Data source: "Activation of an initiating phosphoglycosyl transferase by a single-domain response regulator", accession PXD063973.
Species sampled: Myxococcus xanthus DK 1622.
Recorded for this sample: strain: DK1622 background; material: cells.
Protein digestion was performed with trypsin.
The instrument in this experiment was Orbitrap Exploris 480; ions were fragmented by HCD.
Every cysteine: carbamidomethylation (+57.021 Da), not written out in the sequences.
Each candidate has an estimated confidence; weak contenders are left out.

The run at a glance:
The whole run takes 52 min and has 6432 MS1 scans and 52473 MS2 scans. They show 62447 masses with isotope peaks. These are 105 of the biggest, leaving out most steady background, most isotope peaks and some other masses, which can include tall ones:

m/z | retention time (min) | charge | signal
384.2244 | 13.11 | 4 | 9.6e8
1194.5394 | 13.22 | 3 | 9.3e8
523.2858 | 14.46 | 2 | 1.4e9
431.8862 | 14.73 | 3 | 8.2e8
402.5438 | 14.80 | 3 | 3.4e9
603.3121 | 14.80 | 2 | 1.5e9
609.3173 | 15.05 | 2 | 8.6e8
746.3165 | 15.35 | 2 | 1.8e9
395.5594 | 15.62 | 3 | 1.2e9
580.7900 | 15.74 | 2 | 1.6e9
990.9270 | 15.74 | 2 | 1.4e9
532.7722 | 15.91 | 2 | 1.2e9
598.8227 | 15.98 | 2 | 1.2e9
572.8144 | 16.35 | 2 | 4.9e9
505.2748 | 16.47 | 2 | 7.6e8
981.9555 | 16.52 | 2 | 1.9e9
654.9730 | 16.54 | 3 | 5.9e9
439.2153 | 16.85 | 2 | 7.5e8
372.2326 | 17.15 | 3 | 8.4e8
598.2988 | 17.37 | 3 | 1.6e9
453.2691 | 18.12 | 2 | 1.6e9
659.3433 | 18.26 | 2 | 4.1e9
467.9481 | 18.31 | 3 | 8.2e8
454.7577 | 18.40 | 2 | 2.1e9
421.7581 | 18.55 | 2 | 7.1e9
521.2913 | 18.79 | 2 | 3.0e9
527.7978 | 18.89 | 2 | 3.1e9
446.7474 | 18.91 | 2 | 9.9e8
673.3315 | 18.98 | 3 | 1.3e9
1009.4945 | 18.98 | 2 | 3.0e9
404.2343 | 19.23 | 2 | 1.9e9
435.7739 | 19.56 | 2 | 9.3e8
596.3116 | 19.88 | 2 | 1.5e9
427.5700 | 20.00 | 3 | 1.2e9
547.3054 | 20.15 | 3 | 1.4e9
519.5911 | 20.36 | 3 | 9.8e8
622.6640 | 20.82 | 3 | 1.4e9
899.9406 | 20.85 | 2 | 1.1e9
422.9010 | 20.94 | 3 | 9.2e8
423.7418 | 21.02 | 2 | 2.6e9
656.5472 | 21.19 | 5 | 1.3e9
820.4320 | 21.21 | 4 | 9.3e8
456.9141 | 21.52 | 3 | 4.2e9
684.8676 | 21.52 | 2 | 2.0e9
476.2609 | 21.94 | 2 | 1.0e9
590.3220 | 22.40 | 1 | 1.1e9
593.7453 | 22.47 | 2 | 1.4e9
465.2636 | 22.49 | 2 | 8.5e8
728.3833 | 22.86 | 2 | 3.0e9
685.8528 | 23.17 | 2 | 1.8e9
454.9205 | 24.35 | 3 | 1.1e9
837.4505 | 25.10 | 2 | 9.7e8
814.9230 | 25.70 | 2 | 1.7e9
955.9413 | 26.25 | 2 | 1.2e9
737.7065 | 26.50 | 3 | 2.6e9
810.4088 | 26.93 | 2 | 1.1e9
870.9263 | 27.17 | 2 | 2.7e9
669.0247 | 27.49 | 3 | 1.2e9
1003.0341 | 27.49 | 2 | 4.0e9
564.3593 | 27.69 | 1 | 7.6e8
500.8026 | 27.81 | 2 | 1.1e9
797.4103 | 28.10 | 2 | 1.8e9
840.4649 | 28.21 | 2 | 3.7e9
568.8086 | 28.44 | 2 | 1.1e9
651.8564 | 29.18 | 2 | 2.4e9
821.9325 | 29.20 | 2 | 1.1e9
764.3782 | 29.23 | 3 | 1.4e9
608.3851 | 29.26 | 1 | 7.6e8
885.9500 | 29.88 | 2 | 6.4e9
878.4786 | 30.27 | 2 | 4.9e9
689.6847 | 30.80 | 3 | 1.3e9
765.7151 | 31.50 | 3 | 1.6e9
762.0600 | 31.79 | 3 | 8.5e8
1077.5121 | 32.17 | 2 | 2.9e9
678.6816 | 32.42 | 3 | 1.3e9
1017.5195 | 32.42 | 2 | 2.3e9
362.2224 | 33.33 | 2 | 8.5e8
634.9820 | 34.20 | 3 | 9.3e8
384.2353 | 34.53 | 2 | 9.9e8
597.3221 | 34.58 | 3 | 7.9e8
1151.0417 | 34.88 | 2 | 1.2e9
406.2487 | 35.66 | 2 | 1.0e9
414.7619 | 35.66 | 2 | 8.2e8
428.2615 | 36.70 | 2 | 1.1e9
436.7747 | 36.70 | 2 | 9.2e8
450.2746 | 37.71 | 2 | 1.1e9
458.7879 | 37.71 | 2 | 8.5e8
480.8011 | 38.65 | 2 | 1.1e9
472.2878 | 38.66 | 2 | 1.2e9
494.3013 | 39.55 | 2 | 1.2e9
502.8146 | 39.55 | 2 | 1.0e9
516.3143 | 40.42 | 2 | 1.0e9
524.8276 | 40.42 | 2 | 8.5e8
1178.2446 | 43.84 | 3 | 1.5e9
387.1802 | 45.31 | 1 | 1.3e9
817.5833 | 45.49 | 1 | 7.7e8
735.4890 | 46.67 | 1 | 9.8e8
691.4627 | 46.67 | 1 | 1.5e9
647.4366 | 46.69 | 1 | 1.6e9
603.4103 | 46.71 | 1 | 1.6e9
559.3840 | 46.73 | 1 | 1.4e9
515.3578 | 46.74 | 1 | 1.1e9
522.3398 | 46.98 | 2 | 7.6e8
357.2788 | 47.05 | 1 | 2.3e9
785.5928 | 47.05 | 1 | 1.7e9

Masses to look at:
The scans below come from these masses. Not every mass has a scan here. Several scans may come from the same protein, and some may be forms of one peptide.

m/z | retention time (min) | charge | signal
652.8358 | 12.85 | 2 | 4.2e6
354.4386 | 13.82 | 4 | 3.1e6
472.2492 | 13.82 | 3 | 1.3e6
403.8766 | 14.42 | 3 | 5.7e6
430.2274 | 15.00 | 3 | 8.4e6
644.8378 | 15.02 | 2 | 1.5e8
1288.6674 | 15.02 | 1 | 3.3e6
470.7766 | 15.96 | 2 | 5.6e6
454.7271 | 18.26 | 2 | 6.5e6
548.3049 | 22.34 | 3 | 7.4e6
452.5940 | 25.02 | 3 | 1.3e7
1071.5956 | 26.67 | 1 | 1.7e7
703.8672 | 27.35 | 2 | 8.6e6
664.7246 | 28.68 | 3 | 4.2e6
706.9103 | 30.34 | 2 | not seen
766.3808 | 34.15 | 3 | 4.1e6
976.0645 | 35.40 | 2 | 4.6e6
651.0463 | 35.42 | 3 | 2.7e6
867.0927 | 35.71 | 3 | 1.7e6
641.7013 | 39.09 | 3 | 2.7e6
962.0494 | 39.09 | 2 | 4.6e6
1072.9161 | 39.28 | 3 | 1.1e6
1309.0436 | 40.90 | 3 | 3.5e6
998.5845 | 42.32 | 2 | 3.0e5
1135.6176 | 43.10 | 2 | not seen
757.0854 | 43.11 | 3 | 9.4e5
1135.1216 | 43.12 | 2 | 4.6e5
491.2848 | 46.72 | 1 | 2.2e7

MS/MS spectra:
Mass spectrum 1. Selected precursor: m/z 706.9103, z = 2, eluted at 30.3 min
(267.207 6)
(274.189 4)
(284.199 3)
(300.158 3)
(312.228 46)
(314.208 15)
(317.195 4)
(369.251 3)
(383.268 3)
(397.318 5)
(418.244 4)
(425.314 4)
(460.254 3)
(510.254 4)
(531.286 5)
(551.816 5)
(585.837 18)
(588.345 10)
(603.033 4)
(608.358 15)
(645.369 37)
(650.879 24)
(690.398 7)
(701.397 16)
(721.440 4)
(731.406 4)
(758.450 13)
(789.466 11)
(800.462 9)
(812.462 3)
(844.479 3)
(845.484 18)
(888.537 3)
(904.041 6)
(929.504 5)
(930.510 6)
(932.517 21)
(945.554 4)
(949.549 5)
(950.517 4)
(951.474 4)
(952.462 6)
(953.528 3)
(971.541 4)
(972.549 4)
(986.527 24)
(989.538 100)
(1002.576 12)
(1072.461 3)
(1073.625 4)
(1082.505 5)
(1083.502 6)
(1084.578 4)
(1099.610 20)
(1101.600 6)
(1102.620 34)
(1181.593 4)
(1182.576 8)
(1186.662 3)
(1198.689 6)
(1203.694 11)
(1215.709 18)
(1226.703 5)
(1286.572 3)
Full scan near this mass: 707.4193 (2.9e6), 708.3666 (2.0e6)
Fragment matches:
y2	274.19
y4	460.25
y5	531.29
y7	701.40
y8	800.46
y9	929.50
y10	986.53
y11	1099.61
y12	1198.69
b3	314.21
y9 M+1	930.51
Possible peptides:
- TLVLGEVGLAGEVR, probability 0.99
Protein: DNA repair protein RadA (radA, Q1DCW0)
Apparently also in the isolation window: VVLIGSSLGGLTAAR, charge 2, m/z 707.42; its peaks: b3 312.23, y3 317.20, y4 418.24, b4 425.31, y6 588.35, y7 645.37, y8 758.45, y9 845.48, y10 932.52, y11 989.54, y12 1102.62, y13 1215.71

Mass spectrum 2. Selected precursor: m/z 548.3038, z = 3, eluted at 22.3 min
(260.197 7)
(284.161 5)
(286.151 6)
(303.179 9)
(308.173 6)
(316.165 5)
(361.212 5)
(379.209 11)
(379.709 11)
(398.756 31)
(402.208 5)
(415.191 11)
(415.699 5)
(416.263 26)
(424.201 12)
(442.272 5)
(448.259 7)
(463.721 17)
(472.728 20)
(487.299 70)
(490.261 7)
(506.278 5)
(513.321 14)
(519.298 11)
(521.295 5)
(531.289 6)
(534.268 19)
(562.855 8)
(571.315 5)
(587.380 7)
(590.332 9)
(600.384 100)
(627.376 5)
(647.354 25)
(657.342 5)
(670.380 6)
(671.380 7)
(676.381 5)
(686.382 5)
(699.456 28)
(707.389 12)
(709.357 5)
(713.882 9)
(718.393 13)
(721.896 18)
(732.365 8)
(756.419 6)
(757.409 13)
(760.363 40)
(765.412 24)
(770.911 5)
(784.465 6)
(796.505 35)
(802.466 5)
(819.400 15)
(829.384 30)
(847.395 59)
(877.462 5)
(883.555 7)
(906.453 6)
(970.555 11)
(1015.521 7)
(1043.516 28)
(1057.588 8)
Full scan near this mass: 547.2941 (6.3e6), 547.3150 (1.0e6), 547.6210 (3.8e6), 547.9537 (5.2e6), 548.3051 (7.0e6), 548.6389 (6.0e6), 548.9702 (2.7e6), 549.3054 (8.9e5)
Fragment matches:
y3	361.21
y5	587.38
y7	802.47
y9	970.56
y10	1057.59
y13(2+)	686.38
y14(2+)	721.90
y15(2+)	765.41
Possible peptides:
- LSAGEKSPASQLLDVK, probability 0.90
Protein: Alpha-2-macroglobulin (MXAN_0585, Q1DES0)

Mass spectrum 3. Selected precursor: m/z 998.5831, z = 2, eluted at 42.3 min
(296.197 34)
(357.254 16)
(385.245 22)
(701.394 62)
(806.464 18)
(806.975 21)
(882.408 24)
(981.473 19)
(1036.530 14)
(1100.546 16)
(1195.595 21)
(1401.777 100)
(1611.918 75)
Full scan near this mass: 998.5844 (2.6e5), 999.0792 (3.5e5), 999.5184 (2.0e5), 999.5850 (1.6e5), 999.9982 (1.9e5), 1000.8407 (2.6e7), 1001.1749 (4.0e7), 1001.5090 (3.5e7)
Fragment matches:
y13	1401.78
y13(2+)	701.39
y15	1611.92
y15(2+)	806.46
b4	385.25
b3-H2O	296.20
Possible peptides:
- VTLAPLPAGTYVLQLVQGR, probability 0.60
- other, probability 0.40
Protein: Alpha-2-macroglobulin (MXAN_0585, Q1DES0), if the peptide is right

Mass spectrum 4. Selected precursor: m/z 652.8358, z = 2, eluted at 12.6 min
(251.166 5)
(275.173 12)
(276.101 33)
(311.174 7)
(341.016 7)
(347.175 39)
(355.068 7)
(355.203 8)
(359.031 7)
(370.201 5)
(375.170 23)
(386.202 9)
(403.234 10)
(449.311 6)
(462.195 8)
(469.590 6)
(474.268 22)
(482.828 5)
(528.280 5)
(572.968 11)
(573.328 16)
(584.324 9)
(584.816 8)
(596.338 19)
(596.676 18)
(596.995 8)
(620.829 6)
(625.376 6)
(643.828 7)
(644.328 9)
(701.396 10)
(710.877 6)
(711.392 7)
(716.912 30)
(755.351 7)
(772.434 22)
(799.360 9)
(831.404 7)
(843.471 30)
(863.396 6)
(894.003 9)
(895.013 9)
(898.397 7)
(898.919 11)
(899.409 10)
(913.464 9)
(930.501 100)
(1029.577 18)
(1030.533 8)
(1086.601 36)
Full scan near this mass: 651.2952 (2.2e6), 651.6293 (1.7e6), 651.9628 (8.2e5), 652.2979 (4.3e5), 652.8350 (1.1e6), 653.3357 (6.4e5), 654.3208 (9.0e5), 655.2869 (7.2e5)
Fragment matches:
y5	701.40
y6	772.43
y8	1029.58
y9	1086.60
b3	276.10
precursor-H2O(2+)	643.83
precursor-NH3(2+)	644.33
Possible peptides:
- M(ox)AGTRAPSRWR, probability 0.90
Protein: Transglutaminase-like superfamily domain protein (MXAN_3359, Q1D717)

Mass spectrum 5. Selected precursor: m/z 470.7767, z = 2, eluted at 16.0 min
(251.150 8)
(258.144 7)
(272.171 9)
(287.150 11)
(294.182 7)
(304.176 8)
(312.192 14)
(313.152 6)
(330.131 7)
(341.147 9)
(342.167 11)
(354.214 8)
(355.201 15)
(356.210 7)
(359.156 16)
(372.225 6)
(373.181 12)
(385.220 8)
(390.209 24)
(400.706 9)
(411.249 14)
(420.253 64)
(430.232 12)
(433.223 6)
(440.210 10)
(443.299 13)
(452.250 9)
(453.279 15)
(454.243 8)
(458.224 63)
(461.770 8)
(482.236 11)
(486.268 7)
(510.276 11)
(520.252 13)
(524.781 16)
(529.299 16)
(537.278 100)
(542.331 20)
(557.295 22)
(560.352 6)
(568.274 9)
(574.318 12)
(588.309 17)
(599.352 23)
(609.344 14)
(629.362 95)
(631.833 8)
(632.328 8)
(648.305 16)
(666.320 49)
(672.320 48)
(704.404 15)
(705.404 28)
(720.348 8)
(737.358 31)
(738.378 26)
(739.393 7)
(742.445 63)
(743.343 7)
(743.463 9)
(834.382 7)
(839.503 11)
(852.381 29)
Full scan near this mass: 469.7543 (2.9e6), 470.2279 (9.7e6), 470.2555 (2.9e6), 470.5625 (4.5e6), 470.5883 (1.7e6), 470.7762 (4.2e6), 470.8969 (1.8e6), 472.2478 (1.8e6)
Fragment matches:
y3	372.23
y5	542.33
y6	629.36
y7	742.45
y8	839.50
y8(2+)	420.25
b3	312.19
y3-H2O	354.21
y3-NH3	355.20
y8-H2O(2+)	411.25
b3-H2O	294.18
b5-H2O	452.25
precursor-H2O(2+)	461.77
internal SAV	258.14
Possible peptides:
- TPLSAVQPK, probability 0.99
Protein: Alpha-2-macroglobulin (MXAN_0585, Q1DES0)
Apparently also in the isolation window: KDDVVDAEFRQS, charge 3, m/z 470.23; its peaks: b3 359.16, y3 390.21, b4 458.22, y4 537.28, b5 557.30, y5 666.32, b6 672.32, y6 737.36, y7 852.38

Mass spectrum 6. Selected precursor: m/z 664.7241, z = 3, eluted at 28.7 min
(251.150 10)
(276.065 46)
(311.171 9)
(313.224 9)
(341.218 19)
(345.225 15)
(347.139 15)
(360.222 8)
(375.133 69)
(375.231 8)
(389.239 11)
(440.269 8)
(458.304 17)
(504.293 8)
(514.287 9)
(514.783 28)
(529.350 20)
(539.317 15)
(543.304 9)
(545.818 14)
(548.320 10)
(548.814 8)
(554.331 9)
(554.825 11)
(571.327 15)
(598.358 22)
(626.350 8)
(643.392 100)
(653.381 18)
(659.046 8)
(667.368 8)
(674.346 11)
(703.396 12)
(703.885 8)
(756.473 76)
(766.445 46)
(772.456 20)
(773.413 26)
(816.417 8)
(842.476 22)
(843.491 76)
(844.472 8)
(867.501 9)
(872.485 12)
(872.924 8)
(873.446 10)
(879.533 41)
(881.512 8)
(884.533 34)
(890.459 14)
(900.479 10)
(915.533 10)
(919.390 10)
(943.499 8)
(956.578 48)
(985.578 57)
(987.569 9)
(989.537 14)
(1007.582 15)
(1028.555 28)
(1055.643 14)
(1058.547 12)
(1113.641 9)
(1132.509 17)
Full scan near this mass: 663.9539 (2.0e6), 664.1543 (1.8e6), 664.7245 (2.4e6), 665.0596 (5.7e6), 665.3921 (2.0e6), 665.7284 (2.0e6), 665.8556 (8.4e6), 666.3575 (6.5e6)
Fragment matches:
y3	345.23
y4	458.30
y5	529.35
y6	643.39
y7	756.47
y8	884.53
y9	985.58
y10	1113.64
b4	341.22
b6	598.36
b8	766.45
b9	879.53
b9(2+)	440.27
b10	1007.58
b10(2+)	504.29
b11(2+)	554.83
y8-NH3	867.50
y10-H2O(2+)	548.32
y10-NH3(2+)	548.81
b11-H2O(2+)	545.82
a4	313.22
precursor-NH3(3+)	659.05
Possible peptides:
- AGVIKEPALQTQINALVAR, probability 0.99
Protein: Alpha-2-macroglobulin (MXAN_0585, Q1DES0)

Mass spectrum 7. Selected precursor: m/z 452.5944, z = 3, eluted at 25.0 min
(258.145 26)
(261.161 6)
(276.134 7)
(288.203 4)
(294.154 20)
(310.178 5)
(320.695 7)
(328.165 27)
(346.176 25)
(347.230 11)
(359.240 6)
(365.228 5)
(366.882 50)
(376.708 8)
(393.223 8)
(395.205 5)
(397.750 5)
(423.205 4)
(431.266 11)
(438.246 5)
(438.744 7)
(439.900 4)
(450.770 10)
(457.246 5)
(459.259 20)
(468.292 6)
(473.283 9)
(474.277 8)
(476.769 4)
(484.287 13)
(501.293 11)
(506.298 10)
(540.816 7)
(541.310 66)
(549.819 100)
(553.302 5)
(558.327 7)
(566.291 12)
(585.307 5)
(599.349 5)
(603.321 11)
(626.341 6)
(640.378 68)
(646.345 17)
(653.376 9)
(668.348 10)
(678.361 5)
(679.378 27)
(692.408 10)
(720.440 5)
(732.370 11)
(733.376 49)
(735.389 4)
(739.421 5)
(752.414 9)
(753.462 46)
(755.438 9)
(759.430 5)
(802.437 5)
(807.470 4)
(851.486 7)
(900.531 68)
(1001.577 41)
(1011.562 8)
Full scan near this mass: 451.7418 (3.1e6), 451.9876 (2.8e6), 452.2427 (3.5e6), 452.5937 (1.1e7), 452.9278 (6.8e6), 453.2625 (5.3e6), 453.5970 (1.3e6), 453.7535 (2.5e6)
Fragment matches:
y3	347.23
y4	484.29
y5	541.31
y6	640.38
y6(2+)	320.70
y7	753.46
y8	900.53
y8(2+)	450.77
y9	1001.58
y9(2+)	501.29
y10(2+)	549.82
y10(3+)	366.88
y11(2+)	599.35
b3	258.15
y10-H2O(2+)	540.82
b6-H2O	585.31
internal FL	261.16
internal VGH	294.15
internal PTF-H2O	328.17
internal PTF	346.18
internal VGHV	393.22
internal GHVT	395.21
internal PTFL	459.26
internal PTFLV	558.33
Possible peptides:
- TGVPTFLVGHVTK, probability 0.99
Protein: DNA repair protein RadA (radA, Q1DCW0)

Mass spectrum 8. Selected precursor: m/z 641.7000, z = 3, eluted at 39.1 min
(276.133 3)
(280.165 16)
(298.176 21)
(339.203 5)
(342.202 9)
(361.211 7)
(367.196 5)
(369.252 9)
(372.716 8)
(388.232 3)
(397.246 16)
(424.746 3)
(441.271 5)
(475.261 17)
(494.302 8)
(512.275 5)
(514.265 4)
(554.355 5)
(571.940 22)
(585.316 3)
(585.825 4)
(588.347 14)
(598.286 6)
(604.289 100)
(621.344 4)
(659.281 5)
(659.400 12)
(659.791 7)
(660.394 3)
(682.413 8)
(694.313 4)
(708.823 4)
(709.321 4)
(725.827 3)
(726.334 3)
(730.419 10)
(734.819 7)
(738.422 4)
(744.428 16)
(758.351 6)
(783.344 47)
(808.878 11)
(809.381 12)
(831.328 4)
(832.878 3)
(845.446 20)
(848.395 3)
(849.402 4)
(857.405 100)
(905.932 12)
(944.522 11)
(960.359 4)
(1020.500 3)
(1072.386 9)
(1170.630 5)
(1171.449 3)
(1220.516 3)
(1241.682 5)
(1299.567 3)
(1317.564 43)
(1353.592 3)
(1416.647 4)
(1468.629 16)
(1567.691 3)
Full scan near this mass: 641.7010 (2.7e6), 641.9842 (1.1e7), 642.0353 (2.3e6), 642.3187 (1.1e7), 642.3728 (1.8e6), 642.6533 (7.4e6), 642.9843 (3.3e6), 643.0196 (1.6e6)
Fragment matches:
y3	388.23
y4	475.26
y5	588.35
y7	730.42
y8	845.45
y9	944.52
y12	1241.68
y12(2+)	621.34
b3	342.20
b4	441.27
b5	554.36
b6	682.41
Possible peptides:
- VELVLQPSIVDAALSNVR, probability 0.99
Protein: Alpha-2-macroglobulin (MXAN_0585, Q1DES0)

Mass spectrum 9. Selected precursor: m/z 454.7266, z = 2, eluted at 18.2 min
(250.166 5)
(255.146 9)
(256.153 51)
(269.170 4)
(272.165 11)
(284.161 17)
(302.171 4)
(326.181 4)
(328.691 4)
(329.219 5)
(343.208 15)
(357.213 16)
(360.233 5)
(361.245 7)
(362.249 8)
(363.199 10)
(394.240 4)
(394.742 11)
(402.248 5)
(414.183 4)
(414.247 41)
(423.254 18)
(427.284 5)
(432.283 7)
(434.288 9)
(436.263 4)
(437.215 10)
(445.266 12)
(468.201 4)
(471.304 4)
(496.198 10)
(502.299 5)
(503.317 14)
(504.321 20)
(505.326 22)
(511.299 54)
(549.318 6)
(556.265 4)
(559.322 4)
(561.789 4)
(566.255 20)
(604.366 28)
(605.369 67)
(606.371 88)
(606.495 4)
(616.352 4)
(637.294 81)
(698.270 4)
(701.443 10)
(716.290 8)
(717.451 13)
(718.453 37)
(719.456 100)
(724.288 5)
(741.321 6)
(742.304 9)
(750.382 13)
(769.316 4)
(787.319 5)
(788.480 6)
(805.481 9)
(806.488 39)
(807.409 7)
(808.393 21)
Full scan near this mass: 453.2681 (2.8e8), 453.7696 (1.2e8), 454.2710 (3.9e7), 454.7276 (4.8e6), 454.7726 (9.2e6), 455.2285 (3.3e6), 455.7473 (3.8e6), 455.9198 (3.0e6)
Fragment matches:
y3	437.22
y4	566.26
y5	637.29
y6	750.38
y7	807.41
b3	272.17
Possible peptides:
- TGIAEFDR, probability 0.90
Protein: DNA repair protein RadA (radA, Q1DCW0)
Apparently also in the isolation window: TSLTAAITK, charge 2, m/z 453.27; its peaks: b3 302.17, y3 361.25, y4 432.28, y5 503.32, y6 604.37, y7 717.45

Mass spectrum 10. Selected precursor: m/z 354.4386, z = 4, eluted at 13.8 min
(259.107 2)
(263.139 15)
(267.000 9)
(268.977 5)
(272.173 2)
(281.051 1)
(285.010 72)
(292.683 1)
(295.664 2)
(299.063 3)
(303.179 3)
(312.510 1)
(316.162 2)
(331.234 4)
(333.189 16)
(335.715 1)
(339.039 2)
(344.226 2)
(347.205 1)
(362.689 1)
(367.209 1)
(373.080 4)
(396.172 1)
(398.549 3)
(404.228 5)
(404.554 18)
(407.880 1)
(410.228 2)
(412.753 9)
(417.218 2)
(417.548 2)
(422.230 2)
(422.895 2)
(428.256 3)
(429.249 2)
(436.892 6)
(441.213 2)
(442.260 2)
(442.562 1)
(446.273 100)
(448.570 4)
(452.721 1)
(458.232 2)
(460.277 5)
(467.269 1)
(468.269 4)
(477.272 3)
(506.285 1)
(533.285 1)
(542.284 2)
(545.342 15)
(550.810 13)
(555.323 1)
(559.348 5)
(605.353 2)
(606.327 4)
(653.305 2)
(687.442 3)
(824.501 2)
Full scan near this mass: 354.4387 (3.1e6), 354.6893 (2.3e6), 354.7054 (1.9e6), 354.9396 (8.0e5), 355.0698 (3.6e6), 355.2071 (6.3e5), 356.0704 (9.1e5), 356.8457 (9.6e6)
Fragment matches:
y3	331.23
y4	460.28
y5	559.35
y6	687.44
y6(2+)	344.23
y7	824.50
y7(2+)	412.75
y8(2+)	477.27
y9(2+)	550.81
y10(3+)	410.23
y11(3+)	448.57
y8-H2O(2+)	468.27
y10-NH3(2+)	606.33
Possible peptides:
- ADQFEHKVELAK, probability 0.99
Protein: Alpha-2-macroglobulin (MXAN_0585, Q1DES0)

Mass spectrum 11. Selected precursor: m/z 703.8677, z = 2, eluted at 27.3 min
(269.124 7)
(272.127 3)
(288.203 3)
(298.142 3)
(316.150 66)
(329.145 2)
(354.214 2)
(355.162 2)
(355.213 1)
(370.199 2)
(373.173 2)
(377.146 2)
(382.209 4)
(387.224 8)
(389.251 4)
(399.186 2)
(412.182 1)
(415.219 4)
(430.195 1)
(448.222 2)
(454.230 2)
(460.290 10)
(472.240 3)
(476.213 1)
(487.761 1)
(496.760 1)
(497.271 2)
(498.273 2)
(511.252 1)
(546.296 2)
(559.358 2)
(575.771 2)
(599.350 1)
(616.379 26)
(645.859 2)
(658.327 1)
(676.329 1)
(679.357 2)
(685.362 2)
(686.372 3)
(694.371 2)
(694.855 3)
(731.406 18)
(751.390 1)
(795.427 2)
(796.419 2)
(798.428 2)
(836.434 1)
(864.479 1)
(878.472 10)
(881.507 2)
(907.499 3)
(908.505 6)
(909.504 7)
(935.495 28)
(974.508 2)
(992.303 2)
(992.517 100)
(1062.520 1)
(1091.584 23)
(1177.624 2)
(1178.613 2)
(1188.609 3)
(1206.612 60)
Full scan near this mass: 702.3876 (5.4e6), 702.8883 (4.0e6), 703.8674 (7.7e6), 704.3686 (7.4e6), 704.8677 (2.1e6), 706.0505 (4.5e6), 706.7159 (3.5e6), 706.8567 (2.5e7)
Fragment matches:
y2	288.20
y3	389.25
y4	460.29
y5	559.36
y6	616.38
y7	731.41
y8	878.47
y9	935.50
y10	992.52
y10(2+)	496.76
y11	1091.58
y11(2+)	546.30
y12	1206.61
b3	316.15
b4	415.22
b5	472.24
b7	676.33
y6-NH3	599.35
y10-H2O	974.51
y10-H2O(2+)	487.76
y12-H2O	1188.61
b3-H2O	298.14
b5-H2O	454.23
b6-H2O	511.25
a4	387.22
internal DVG	272.13
internal DVGG	329.15
internal GGFD	377.15
Possible peptides:
- TVDVGGFDGVATLR, probability 0.99
Protein: Alpha-2-macroglobulin (MXAN_0585, Q1DES0)

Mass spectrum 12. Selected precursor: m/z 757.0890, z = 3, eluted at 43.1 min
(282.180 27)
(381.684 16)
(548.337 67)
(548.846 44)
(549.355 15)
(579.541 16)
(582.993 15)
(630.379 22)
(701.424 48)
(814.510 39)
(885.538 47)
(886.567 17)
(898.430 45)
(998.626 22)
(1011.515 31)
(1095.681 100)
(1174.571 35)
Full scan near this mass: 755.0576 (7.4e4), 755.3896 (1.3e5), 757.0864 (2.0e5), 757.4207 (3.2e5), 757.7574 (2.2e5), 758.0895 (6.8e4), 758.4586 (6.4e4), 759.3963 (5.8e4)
Fragment matches:
y6	630.38
y7	701.42
y8	814.51
y9	885.54
y10	998.63
y11	1095.68
y11(2+)	548.34
b10	898.43
b11	1011.52
b12	1174.57
internal PLA	282.18
Possible peptides:
- ALVQGAEGGDLYPLALAVLAAEK, probability 0.90
Protein: Alpha-2-macroglobulin (MXAN_0585, Q1DES0)

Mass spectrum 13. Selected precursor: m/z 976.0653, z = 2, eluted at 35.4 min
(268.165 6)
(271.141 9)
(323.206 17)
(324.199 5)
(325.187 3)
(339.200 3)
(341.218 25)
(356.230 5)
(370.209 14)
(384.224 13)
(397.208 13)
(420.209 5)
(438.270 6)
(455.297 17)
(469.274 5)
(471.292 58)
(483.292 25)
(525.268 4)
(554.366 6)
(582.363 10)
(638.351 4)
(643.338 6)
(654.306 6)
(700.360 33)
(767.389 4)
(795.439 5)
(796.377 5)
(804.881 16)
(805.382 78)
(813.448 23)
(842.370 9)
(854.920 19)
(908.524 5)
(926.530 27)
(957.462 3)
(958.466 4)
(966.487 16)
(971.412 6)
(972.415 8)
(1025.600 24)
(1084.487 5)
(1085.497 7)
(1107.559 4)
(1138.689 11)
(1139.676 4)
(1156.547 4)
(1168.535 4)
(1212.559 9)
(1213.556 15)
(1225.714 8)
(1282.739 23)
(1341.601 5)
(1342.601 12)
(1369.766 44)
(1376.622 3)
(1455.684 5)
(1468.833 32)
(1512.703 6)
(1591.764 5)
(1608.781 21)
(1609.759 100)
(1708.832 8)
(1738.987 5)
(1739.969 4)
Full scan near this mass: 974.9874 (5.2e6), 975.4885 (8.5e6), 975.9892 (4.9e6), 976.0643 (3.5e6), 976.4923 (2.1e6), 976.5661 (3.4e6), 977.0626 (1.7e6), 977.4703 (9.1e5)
Fragment matches:
y5	471.29
y7	643.34
y8	700.36
y13	1225.71
y14	1282.74
y15	1369.77
y16	1468.83
y20	1738.99
b5	384.22
b6	483.29
b7	582.36
b10	813.45
b11	926.53
b12	1025.60
b13	1138.69
y4-H2O	356.23
b10-H2O	795.44
b11-H2O	908.52
a6	455.30
a7	554.37
internal PGI	268.17
internal GGGV	271.14
internal PGIG	325.19
Possible peptides:
- VLGGGVVSGSIVLLGGDPGIGK, probability 0.99
Protein: DNA repair protein RadA (radA, Q1DCW0)
Apparently also in the isolation window: QIVPGLEGALEGMSFGESK, charge 2, m/z 974.99; its peaks: b3 341.22, y4 420.21, b4 438.27, y6 654.31, y8 842.37, y9 971.41, y12 1212.56, y13 1341.60

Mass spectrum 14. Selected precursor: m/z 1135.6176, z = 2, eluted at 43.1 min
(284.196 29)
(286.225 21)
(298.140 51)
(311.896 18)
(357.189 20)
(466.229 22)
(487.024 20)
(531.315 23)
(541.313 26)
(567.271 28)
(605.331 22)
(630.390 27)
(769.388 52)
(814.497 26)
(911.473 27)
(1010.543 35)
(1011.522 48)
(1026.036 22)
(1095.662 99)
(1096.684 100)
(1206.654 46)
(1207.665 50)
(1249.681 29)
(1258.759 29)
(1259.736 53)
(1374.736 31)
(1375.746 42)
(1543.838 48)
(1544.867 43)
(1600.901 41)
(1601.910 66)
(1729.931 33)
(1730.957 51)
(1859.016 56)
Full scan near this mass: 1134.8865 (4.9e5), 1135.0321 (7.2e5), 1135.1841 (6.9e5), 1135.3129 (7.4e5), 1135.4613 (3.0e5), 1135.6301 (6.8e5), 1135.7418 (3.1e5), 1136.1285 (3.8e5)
Fragment matches:
y5	531.32
y6	630.39
y8	814.50
y11	1095.66
y12	1258.76
y16	1600.90
y17	1729.93
b3	284.20
b11	1011.52
y16 M+1	1601.91
Possible peptides:
- ALVQGAEGGDLYPLALAVLAAEK as its M+1 isotope, probability 0.55
- ALVQ(deam)GAEGGDLYPLALAVLAAEK, probability 0.35
The extra dalton could be deamidation or an isotope peak.
Protein: Alpha-2-macroglobulin (MXAN_0585, Q1DES0)

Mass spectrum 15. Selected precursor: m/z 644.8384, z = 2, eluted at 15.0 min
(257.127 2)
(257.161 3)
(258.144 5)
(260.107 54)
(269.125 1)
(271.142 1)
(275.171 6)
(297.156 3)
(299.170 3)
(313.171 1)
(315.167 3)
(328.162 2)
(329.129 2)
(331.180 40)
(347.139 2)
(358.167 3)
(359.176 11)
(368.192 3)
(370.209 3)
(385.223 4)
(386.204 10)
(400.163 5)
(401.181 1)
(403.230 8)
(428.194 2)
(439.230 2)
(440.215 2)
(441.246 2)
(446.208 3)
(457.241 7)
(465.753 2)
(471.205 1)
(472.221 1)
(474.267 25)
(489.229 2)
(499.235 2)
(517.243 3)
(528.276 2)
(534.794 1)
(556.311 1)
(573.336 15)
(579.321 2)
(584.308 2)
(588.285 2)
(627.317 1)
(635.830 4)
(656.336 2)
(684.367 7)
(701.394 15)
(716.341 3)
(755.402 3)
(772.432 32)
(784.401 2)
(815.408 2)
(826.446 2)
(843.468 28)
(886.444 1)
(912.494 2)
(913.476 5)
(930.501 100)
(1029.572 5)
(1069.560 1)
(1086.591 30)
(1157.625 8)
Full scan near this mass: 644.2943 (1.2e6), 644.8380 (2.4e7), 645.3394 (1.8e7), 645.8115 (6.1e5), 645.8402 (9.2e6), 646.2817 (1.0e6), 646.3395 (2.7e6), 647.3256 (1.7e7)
Relative to scan 4, this peptide measures about 15.99 Da lighter. Shared peaks include that scan's y5, y6, y8 and y9. Shifted by that mass: scan 4's b3 to 260.11.
Fragment matches:
y5	701.39
y6	772.43
y8	1029.57
y9	1086.59
y10	1157.63
y10(2+)	579.32
b3	260.11
b6	588.29
y5-NH3	684.37
y6-NH3	755.40
y9-NH3	1069.56
y9-H2O(2+)	534.79
precursor-H2O(2+)	635.83
Possible peptides:
- MAGTRAPSRWR, probability 0.99
Protein: Transglutaminase-like superfamily domain protein (MXAN_3359, Q1D717)

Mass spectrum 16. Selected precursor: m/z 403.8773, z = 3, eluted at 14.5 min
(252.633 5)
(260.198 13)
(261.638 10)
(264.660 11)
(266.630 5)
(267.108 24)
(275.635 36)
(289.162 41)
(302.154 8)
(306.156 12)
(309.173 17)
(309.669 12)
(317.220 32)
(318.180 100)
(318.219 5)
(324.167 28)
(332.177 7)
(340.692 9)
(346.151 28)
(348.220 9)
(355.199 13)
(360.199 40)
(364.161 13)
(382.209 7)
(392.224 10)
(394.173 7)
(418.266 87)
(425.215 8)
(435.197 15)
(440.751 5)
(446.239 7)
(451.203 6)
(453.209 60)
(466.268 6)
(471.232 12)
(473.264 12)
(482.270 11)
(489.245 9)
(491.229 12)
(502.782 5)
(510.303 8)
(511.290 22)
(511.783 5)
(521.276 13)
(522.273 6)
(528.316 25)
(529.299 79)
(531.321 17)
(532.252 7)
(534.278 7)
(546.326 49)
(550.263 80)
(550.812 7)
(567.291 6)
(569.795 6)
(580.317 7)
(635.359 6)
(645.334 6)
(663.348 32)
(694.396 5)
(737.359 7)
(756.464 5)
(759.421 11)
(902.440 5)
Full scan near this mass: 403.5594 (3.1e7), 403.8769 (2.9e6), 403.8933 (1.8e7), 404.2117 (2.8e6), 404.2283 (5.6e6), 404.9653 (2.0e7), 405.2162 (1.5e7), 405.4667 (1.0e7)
Fragment matches: nothing assigned
Possible peptides: no confident match
Seems to contain ions of: SVHEPLQTGIK, charge 3, m/z 403.56; its peaks: y2 260.20, y3 317.22, b3 324.17, y4 418.27, b4 453.21, y5 546.33, b5 550.26, b6 663.35, y7 756.46

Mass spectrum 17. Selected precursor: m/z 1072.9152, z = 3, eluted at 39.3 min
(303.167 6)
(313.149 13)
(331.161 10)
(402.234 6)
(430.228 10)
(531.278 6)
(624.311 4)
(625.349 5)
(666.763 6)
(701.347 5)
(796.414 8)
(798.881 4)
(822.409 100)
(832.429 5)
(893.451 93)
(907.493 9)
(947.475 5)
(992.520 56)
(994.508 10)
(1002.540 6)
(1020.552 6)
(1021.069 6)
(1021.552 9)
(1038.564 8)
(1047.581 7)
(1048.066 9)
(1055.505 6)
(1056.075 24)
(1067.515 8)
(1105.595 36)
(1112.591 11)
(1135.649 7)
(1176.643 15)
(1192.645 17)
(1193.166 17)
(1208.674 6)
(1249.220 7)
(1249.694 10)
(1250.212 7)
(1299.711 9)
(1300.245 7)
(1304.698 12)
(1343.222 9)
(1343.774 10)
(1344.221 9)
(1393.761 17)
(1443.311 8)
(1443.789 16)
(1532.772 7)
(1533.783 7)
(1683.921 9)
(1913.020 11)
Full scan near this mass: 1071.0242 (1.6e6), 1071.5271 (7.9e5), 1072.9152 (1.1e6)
Fragment matches:
y6	624.31
y8	822.41
y9	893.45
y10	992.52
y11	1105.60
y12	1176.64
y13	1304.70
y23(2+)	1192.65
y25(2+)	1299.71
y26(2+)	1343.22
y27(2+)	1393.76
y28(2+)	1443.31
b4	331.16
b5	430.23
b6	531.28
b9	832.43
b10	947.48
b17	1683.92
b20(2+)	1020.55
b21(2+)	1056.08
b22(2+)	1112.59
y20-NH3(2+)	1047.58
b4-H2O	313.15
b8-H2O	701.35
a4	303.17
a5	402.23
Possible peptides:
- SGSVVTSTLN(deam)GTRPLLVEVQALVAPTGYGTAR as its M+1 isotope, probability 0.90
Protein: DNA repair protein RadA (radA, Q1DCW0)

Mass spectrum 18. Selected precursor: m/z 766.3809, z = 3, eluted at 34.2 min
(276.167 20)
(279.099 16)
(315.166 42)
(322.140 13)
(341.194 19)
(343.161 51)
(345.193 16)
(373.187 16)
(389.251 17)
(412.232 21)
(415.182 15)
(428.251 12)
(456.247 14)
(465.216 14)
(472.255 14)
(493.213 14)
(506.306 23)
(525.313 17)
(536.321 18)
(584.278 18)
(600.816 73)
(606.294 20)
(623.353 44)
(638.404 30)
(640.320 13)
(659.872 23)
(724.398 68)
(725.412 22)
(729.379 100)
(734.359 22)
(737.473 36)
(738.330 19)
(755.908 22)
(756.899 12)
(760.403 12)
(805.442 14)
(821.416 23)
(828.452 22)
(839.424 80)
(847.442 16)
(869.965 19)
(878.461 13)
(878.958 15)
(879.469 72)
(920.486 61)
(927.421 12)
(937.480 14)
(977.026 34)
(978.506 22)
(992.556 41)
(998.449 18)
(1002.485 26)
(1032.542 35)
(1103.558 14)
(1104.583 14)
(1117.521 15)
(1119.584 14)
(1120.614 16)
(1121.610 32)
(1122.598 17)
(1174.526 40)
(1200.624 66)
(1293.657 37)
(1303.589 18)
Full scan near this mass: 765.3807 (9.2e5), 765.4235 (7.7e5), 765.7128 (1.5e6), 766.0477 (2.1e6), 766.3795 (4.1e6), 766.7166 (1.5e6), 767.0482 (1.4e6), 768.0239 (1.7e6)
Fragment matches:
y6	729.38
y7	828.45
y9	1032.54
y10	1103.56
y11	1200.62
y11(2+)	600.82
b3	322.14
b5	584.28
b8	927.42
b9	998.45
internal PAGF	373.19
internal VEDA	415.18
internal PAGFV	472.26
Possible peptides:
- SAYYVVEDAVPAGFVPLQEDK, probability 0.90
Protein: Alpha-2-macroglobulin (MXAN_0585, Q1DES0)
Apparently also in the isolation window: AILAHPEFIEGDYDTSFLTR, charge 3, m/z 765.71; its peaks: y2 276.17, y3 389.25, b5 506.31, y4 536.32, y5 623.35, y6 724.40, y7 839.42, b8 879.47, b9 992.56, y8 1002.49, y9 1117.52, b12 1293.66, y11 1303.59

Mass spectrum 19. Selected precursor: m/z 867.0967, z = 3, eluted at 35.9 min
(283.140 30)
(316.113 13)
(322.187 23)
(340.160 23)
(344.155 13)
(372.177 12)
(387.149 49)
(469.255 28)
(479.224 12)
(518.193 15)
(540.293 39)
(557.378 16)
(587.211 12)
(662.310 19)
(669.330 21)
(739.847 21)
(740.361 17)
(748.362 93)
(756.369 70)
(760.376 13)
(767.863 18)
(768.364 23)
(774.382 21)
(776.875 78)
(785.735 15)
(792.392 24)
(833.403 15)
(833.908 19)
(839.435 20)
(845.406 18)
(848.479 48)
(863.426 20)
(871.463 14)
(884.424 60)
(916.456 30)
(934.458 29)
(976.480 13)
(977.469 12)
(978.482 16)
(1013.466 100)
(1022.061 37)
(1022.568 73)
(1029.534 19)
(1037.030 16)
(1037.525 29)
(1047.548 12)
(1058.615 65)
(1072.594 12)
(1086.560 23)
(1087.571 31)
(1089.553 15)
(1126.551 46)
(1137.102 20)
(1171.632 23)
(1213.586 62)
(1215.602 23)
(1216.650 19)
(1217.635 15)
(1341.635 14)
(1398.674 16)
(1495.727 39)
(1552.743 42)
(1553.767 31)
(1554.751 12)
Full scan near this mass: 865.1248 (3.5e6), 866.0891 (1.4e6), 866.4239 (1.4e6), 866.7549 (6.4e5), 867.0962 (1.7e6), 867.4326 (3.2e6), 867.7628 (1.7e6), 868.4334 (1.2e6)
Fragment matches:
y2	322.19
y3	469.26
y4	540.29
y5	669.33
y6	756.37
y7	884.42
y8	1013.47
y9	1126.55
y10	1213.59
y11	1341.64
y12	1398.67
y13	1495.73
y13(2+)	748.36
y14	1552.74
y14(2+)	776.88
y15(2+)	833.40
b4	344.16
b8	792.39
b9	863.43
b10	934.46
b11	1047.55
y11-H2O(2+)	662.31
y13-NH3(2+)	739.85
y14-H2O(2+)	767.86
y14-NH3(2+)	768.36
b8-H2O	774.38
b9-H2O	845.41
b10-H2O	916.46
b11-H2O	1029.53
b12-H2O	1086.56
internal PGQ	283.14
internal GPGQ	340.16
y15(2+) M+1	833.91
Possible peptides:
- SAQGYATLAALGPGQSLEQSEAFFR, probability 0.99
Protein: Alpha-2-macroglobulin (MXAN_0585, Q1DES0)

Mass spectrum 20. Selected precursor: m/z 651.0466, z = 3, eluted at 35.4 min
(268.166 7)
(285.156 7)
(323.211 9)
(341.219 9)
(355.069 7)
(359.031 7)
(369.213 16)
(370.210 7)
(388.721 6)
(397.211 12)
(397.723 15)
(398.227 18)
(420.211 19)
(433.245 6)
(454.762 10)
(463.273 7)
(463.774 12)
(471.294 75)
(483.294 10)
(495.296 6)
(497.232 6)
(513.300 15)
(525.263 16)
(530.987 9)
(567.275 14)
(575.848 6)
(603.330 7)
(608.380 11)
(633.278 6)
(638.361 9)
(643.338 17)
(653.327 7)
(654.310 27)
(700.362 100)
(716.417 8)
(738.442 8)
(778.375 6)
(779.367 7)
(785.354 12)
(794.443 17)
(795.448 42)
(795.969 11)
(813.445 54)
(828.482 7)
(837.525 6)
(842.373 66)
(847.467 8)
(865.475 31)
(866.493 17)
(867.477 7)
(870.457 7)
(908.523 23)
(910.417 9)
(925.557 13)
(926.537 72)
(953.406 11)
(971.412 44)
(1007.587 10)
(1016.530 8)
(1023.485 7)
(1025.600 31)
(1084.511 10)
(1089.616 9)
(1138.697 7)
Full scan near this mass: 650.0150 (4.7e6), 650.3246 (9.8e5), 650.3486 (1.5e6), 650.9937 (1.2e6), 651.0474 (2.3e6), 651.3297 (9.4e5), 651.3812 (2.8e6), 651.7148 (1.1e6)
The same neutral mass as scan 13, in a different charge state and at about the same time. Recurring here: that scan's b6, b10, b11, b12, b13, y5, y7 and y8.
Fragment matches:
y5	471.29
y7	643.34
y8	700.36
y10(2+)	463.77
y11(2+)	513.30
b6	483.29
b10	813.45
b11	926.54
b12	1025.60
b13	1138.70
y9-H2O(2+)	398.23
y10-H2O(2+)	454.76
b10-H2O	795.45
b11-H2O	908.52
b12-H2O	1007.59
internal PGI	268.17
internal LGGG	285.16
Possible peptides:
- VLGGGVVSGSIVLLGGDPGIGK, probability 0.90
Protein: DNA repair protein RadA (radA, Q1DCW0)
Apparently also in the isolation window: QIVPGLEGALEGMSFGESK, charge 3, m/z 650.33; its peaks: b3 341.22, y4 420.21, b5 495.30, y5 567.28, b6 608.38, y6 654.31, y7 785.35, b8 794.44, y8 842.37, b9 865.48, y9 971.41

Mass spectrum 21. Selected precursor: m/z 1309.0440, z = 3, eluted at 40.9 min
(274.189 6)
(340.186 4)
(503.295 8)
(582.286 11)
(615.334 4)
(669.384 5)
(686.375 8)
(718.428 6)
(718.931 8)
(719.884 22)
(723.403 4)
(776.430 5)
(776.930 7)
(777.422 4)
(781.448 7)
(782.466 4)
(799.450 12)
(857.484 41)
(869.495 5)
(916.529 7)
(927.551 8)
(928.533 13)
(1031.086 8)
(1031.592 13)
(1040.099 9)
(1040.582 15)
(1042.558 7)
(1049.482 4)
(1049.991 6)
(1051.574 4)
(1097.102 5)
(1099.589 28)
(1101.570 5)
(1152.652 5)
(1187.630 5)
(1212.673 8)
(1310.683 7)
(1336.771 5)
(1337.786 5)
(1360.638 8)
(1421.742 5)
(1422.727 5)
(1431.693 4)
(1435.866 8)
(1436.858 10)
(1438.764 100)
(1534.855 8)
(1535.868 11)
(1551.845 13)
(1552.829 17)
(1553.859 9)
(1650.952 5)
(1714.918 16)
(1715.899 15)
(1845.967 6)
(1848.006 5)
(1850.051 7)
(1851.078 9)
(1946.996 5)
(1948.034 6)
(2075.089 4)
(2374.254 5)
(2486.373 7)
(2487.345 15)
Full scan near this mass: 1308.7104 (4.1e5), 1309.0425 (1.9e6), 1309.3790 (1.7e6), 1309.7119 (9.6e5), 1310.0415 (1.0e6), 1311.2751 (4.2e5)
Fragment matches:
y2	274.19
y4	503.30
y8	857.48
y9	928.53
y10	1042.56
y11	1099.59
y12	1212.67
y14	1438.76
y14(2+)	719.88
y15	1551.85
y15(2+)	776.43
y16	1714.92
y17	1845.97
y18	1947.00
y19	2075.09
b6	615.33
b7	686.38
b8	799.45
b9	927.55
b13	1337.79
b13(2+)	669.38
b14	1436.86
b14(2+)	718.93
b16	1650.95
b17(2+)	869.50
b18	1851.08
b20(2+)	1040.58
b22	2374.25
b22(2+)	1187.63
b23	2487.35
y14-NH3	1421.74
y35-H2O(2+)	1848.01
b8-H2O	781.45
b20-H2O(2+)	1031.59
b21-H2O(2+)	1097.10
internal LPE	340.19
internal PELGNA	582.29
y15(2+) M+1	776.93
Possible peptides:
- VLTATEALKPQ(deam)ALVVDSIQTMYLPELGNAPGSITQVR, probability 0.50
- VLTATEALKPQALVVDSIQTMYLPELGNAPGSITQVR as its M+1 isotope, probability 0.30
- other, probability 0.20
The extra dalton could be deamidation or an isotope peak.
Protein: DNA repair protein RadA (radA, Q1DCW0), if the peptide is right

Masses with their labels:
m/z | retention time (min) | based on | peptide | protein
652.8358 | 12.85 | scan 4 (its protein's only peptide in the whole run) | M(ox)AGTRAPSRWR | Transglutaminase-like superfamily domain protein (Q1D717) (rests on one peptide)
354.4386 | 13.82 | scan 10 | ADQFEHKVELAK | Alpha-2-macroglobulin (Q1DES0)
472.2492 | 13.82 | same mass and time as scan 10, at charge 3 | ADQFEHKVELAK | Alpha-2-macroglobulin (Q1DES0)
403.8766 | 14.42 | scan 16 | unlabelled | -
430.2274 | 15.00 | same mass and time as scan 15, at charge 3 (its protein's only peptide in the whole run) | MAGTRAPSRWR | Transglutaminase-like superfamily domain protein (Q1D717) (rests on one peptide)
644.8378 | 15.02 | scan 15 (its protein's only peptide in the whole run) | MAGTRAPSRWR | Transglutaminase-like superfamily domain protein (Q1D717) (rests on one peptide)
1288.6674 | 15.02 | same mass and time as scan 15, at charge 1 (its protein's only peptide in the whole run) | MAGTRAPSRWR | Transglutaminase-like superfamily domain protein (Q1D717) (rests on one peptide)
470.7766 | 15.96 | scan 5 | TPLSAVQPK | Alpha-2-macroglobulin (Q1DES0)
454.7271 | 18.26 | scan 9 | TGIAEFDR | radA
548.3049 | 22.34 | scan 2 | LSAGEKSPASQLLDVK | Alpha-2-macroglobulin (Q1DES0)
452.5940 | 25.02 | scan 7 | TGVPTFLVGHVTK | radA
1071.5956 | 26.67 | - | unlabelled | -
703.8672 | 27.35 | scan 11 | TVDVGGFDGVATLR | Alpha-2-macroglobulin (Q1DES0)
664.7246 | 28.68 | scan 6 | AGVIKEPALQTQINALVAR | Alpha-2-macroglobulin (Q1DES0)
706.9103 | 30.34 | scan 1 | TLVLGEVGLAGEVR | radA
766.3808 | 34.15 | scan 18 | SAYYVVEDAVPAGFVPLQEDK | Alpha-2-macroglobulin (Q1DES0)
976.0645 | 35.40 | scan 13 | VLGGGVVSGSIVLLGGDPGIGK | radA
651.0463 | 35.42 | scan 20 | VLGGGVVSGSIVLLGGDPGIGK | radA
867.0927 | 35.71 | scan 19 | SAQGYATLAALGPGQSLEQSEAFFR | Alpha-2-macroglobulin (Q1DES0)
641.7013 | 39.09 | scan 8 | VELVLQPSIVDAALSNVR | Alpha-2-macroglobulin (Q1DES0)
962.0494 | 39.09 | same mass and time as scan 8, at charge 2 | VELVLQPSIVDAALSNVR | Alpha-2-macroglobulin (Q1DES0)
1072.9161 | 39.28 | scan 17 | SGSVVTSTLN(deam)GTRPLLVEVQALVAPTGYGTAR as its M+1 isotope | radA
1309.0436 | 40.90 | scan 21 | VLTATEALKPQ(deam)ALVVDSIQTMYLPELGNAPGSITQVR (only a guess) | radA, if the peptide is right
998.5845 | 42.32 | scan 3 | VTLAPLPAGTYVLQLVQGR (uncertain) | Alpha-2-macroglobulin (Q1DES0), if the peptide is right
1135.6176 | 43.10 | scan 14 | ALVQGAEGGDLYPLALAVLAAEK as its M+1 isotope (uncertain) | Alpha-2-macroglobulin (Q1DES0)
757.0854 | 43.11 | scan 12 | ALVQGAEGGDLYPLALAVLAAEK | Alpha-2-macroglobulin (Q1DES0)
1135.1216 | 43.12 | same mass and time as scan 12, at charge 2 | ALVQGAEGGDLYPLALAVLAAEK | Alpha-2-macroglobulin (Q1DES0)
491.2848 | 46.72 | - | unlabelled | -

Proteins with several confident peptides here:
- Scans 1, 7, 9, 13, 17 and 20: 5 peptides of DNA repair protein RadA (radA, Q1DCW0). These scans cover residues 73-102, 205-217, 290-321 and 388-401 of its 455 residues. Scan 21 may belong here too.
- Scans 2, 5, 6, 8, 10, 11, 12, 14, 18 and 19: 9 peptides of Alpha-2-macroglobulin (MXAN_0585, Q1DES0). These scans cover residues 957-972, 981-992, 1063-1080, 1224-1290, 1386-1399, 1404-1412 and 1461-1481 of its 1572 residues. Scan 3 may belong here too.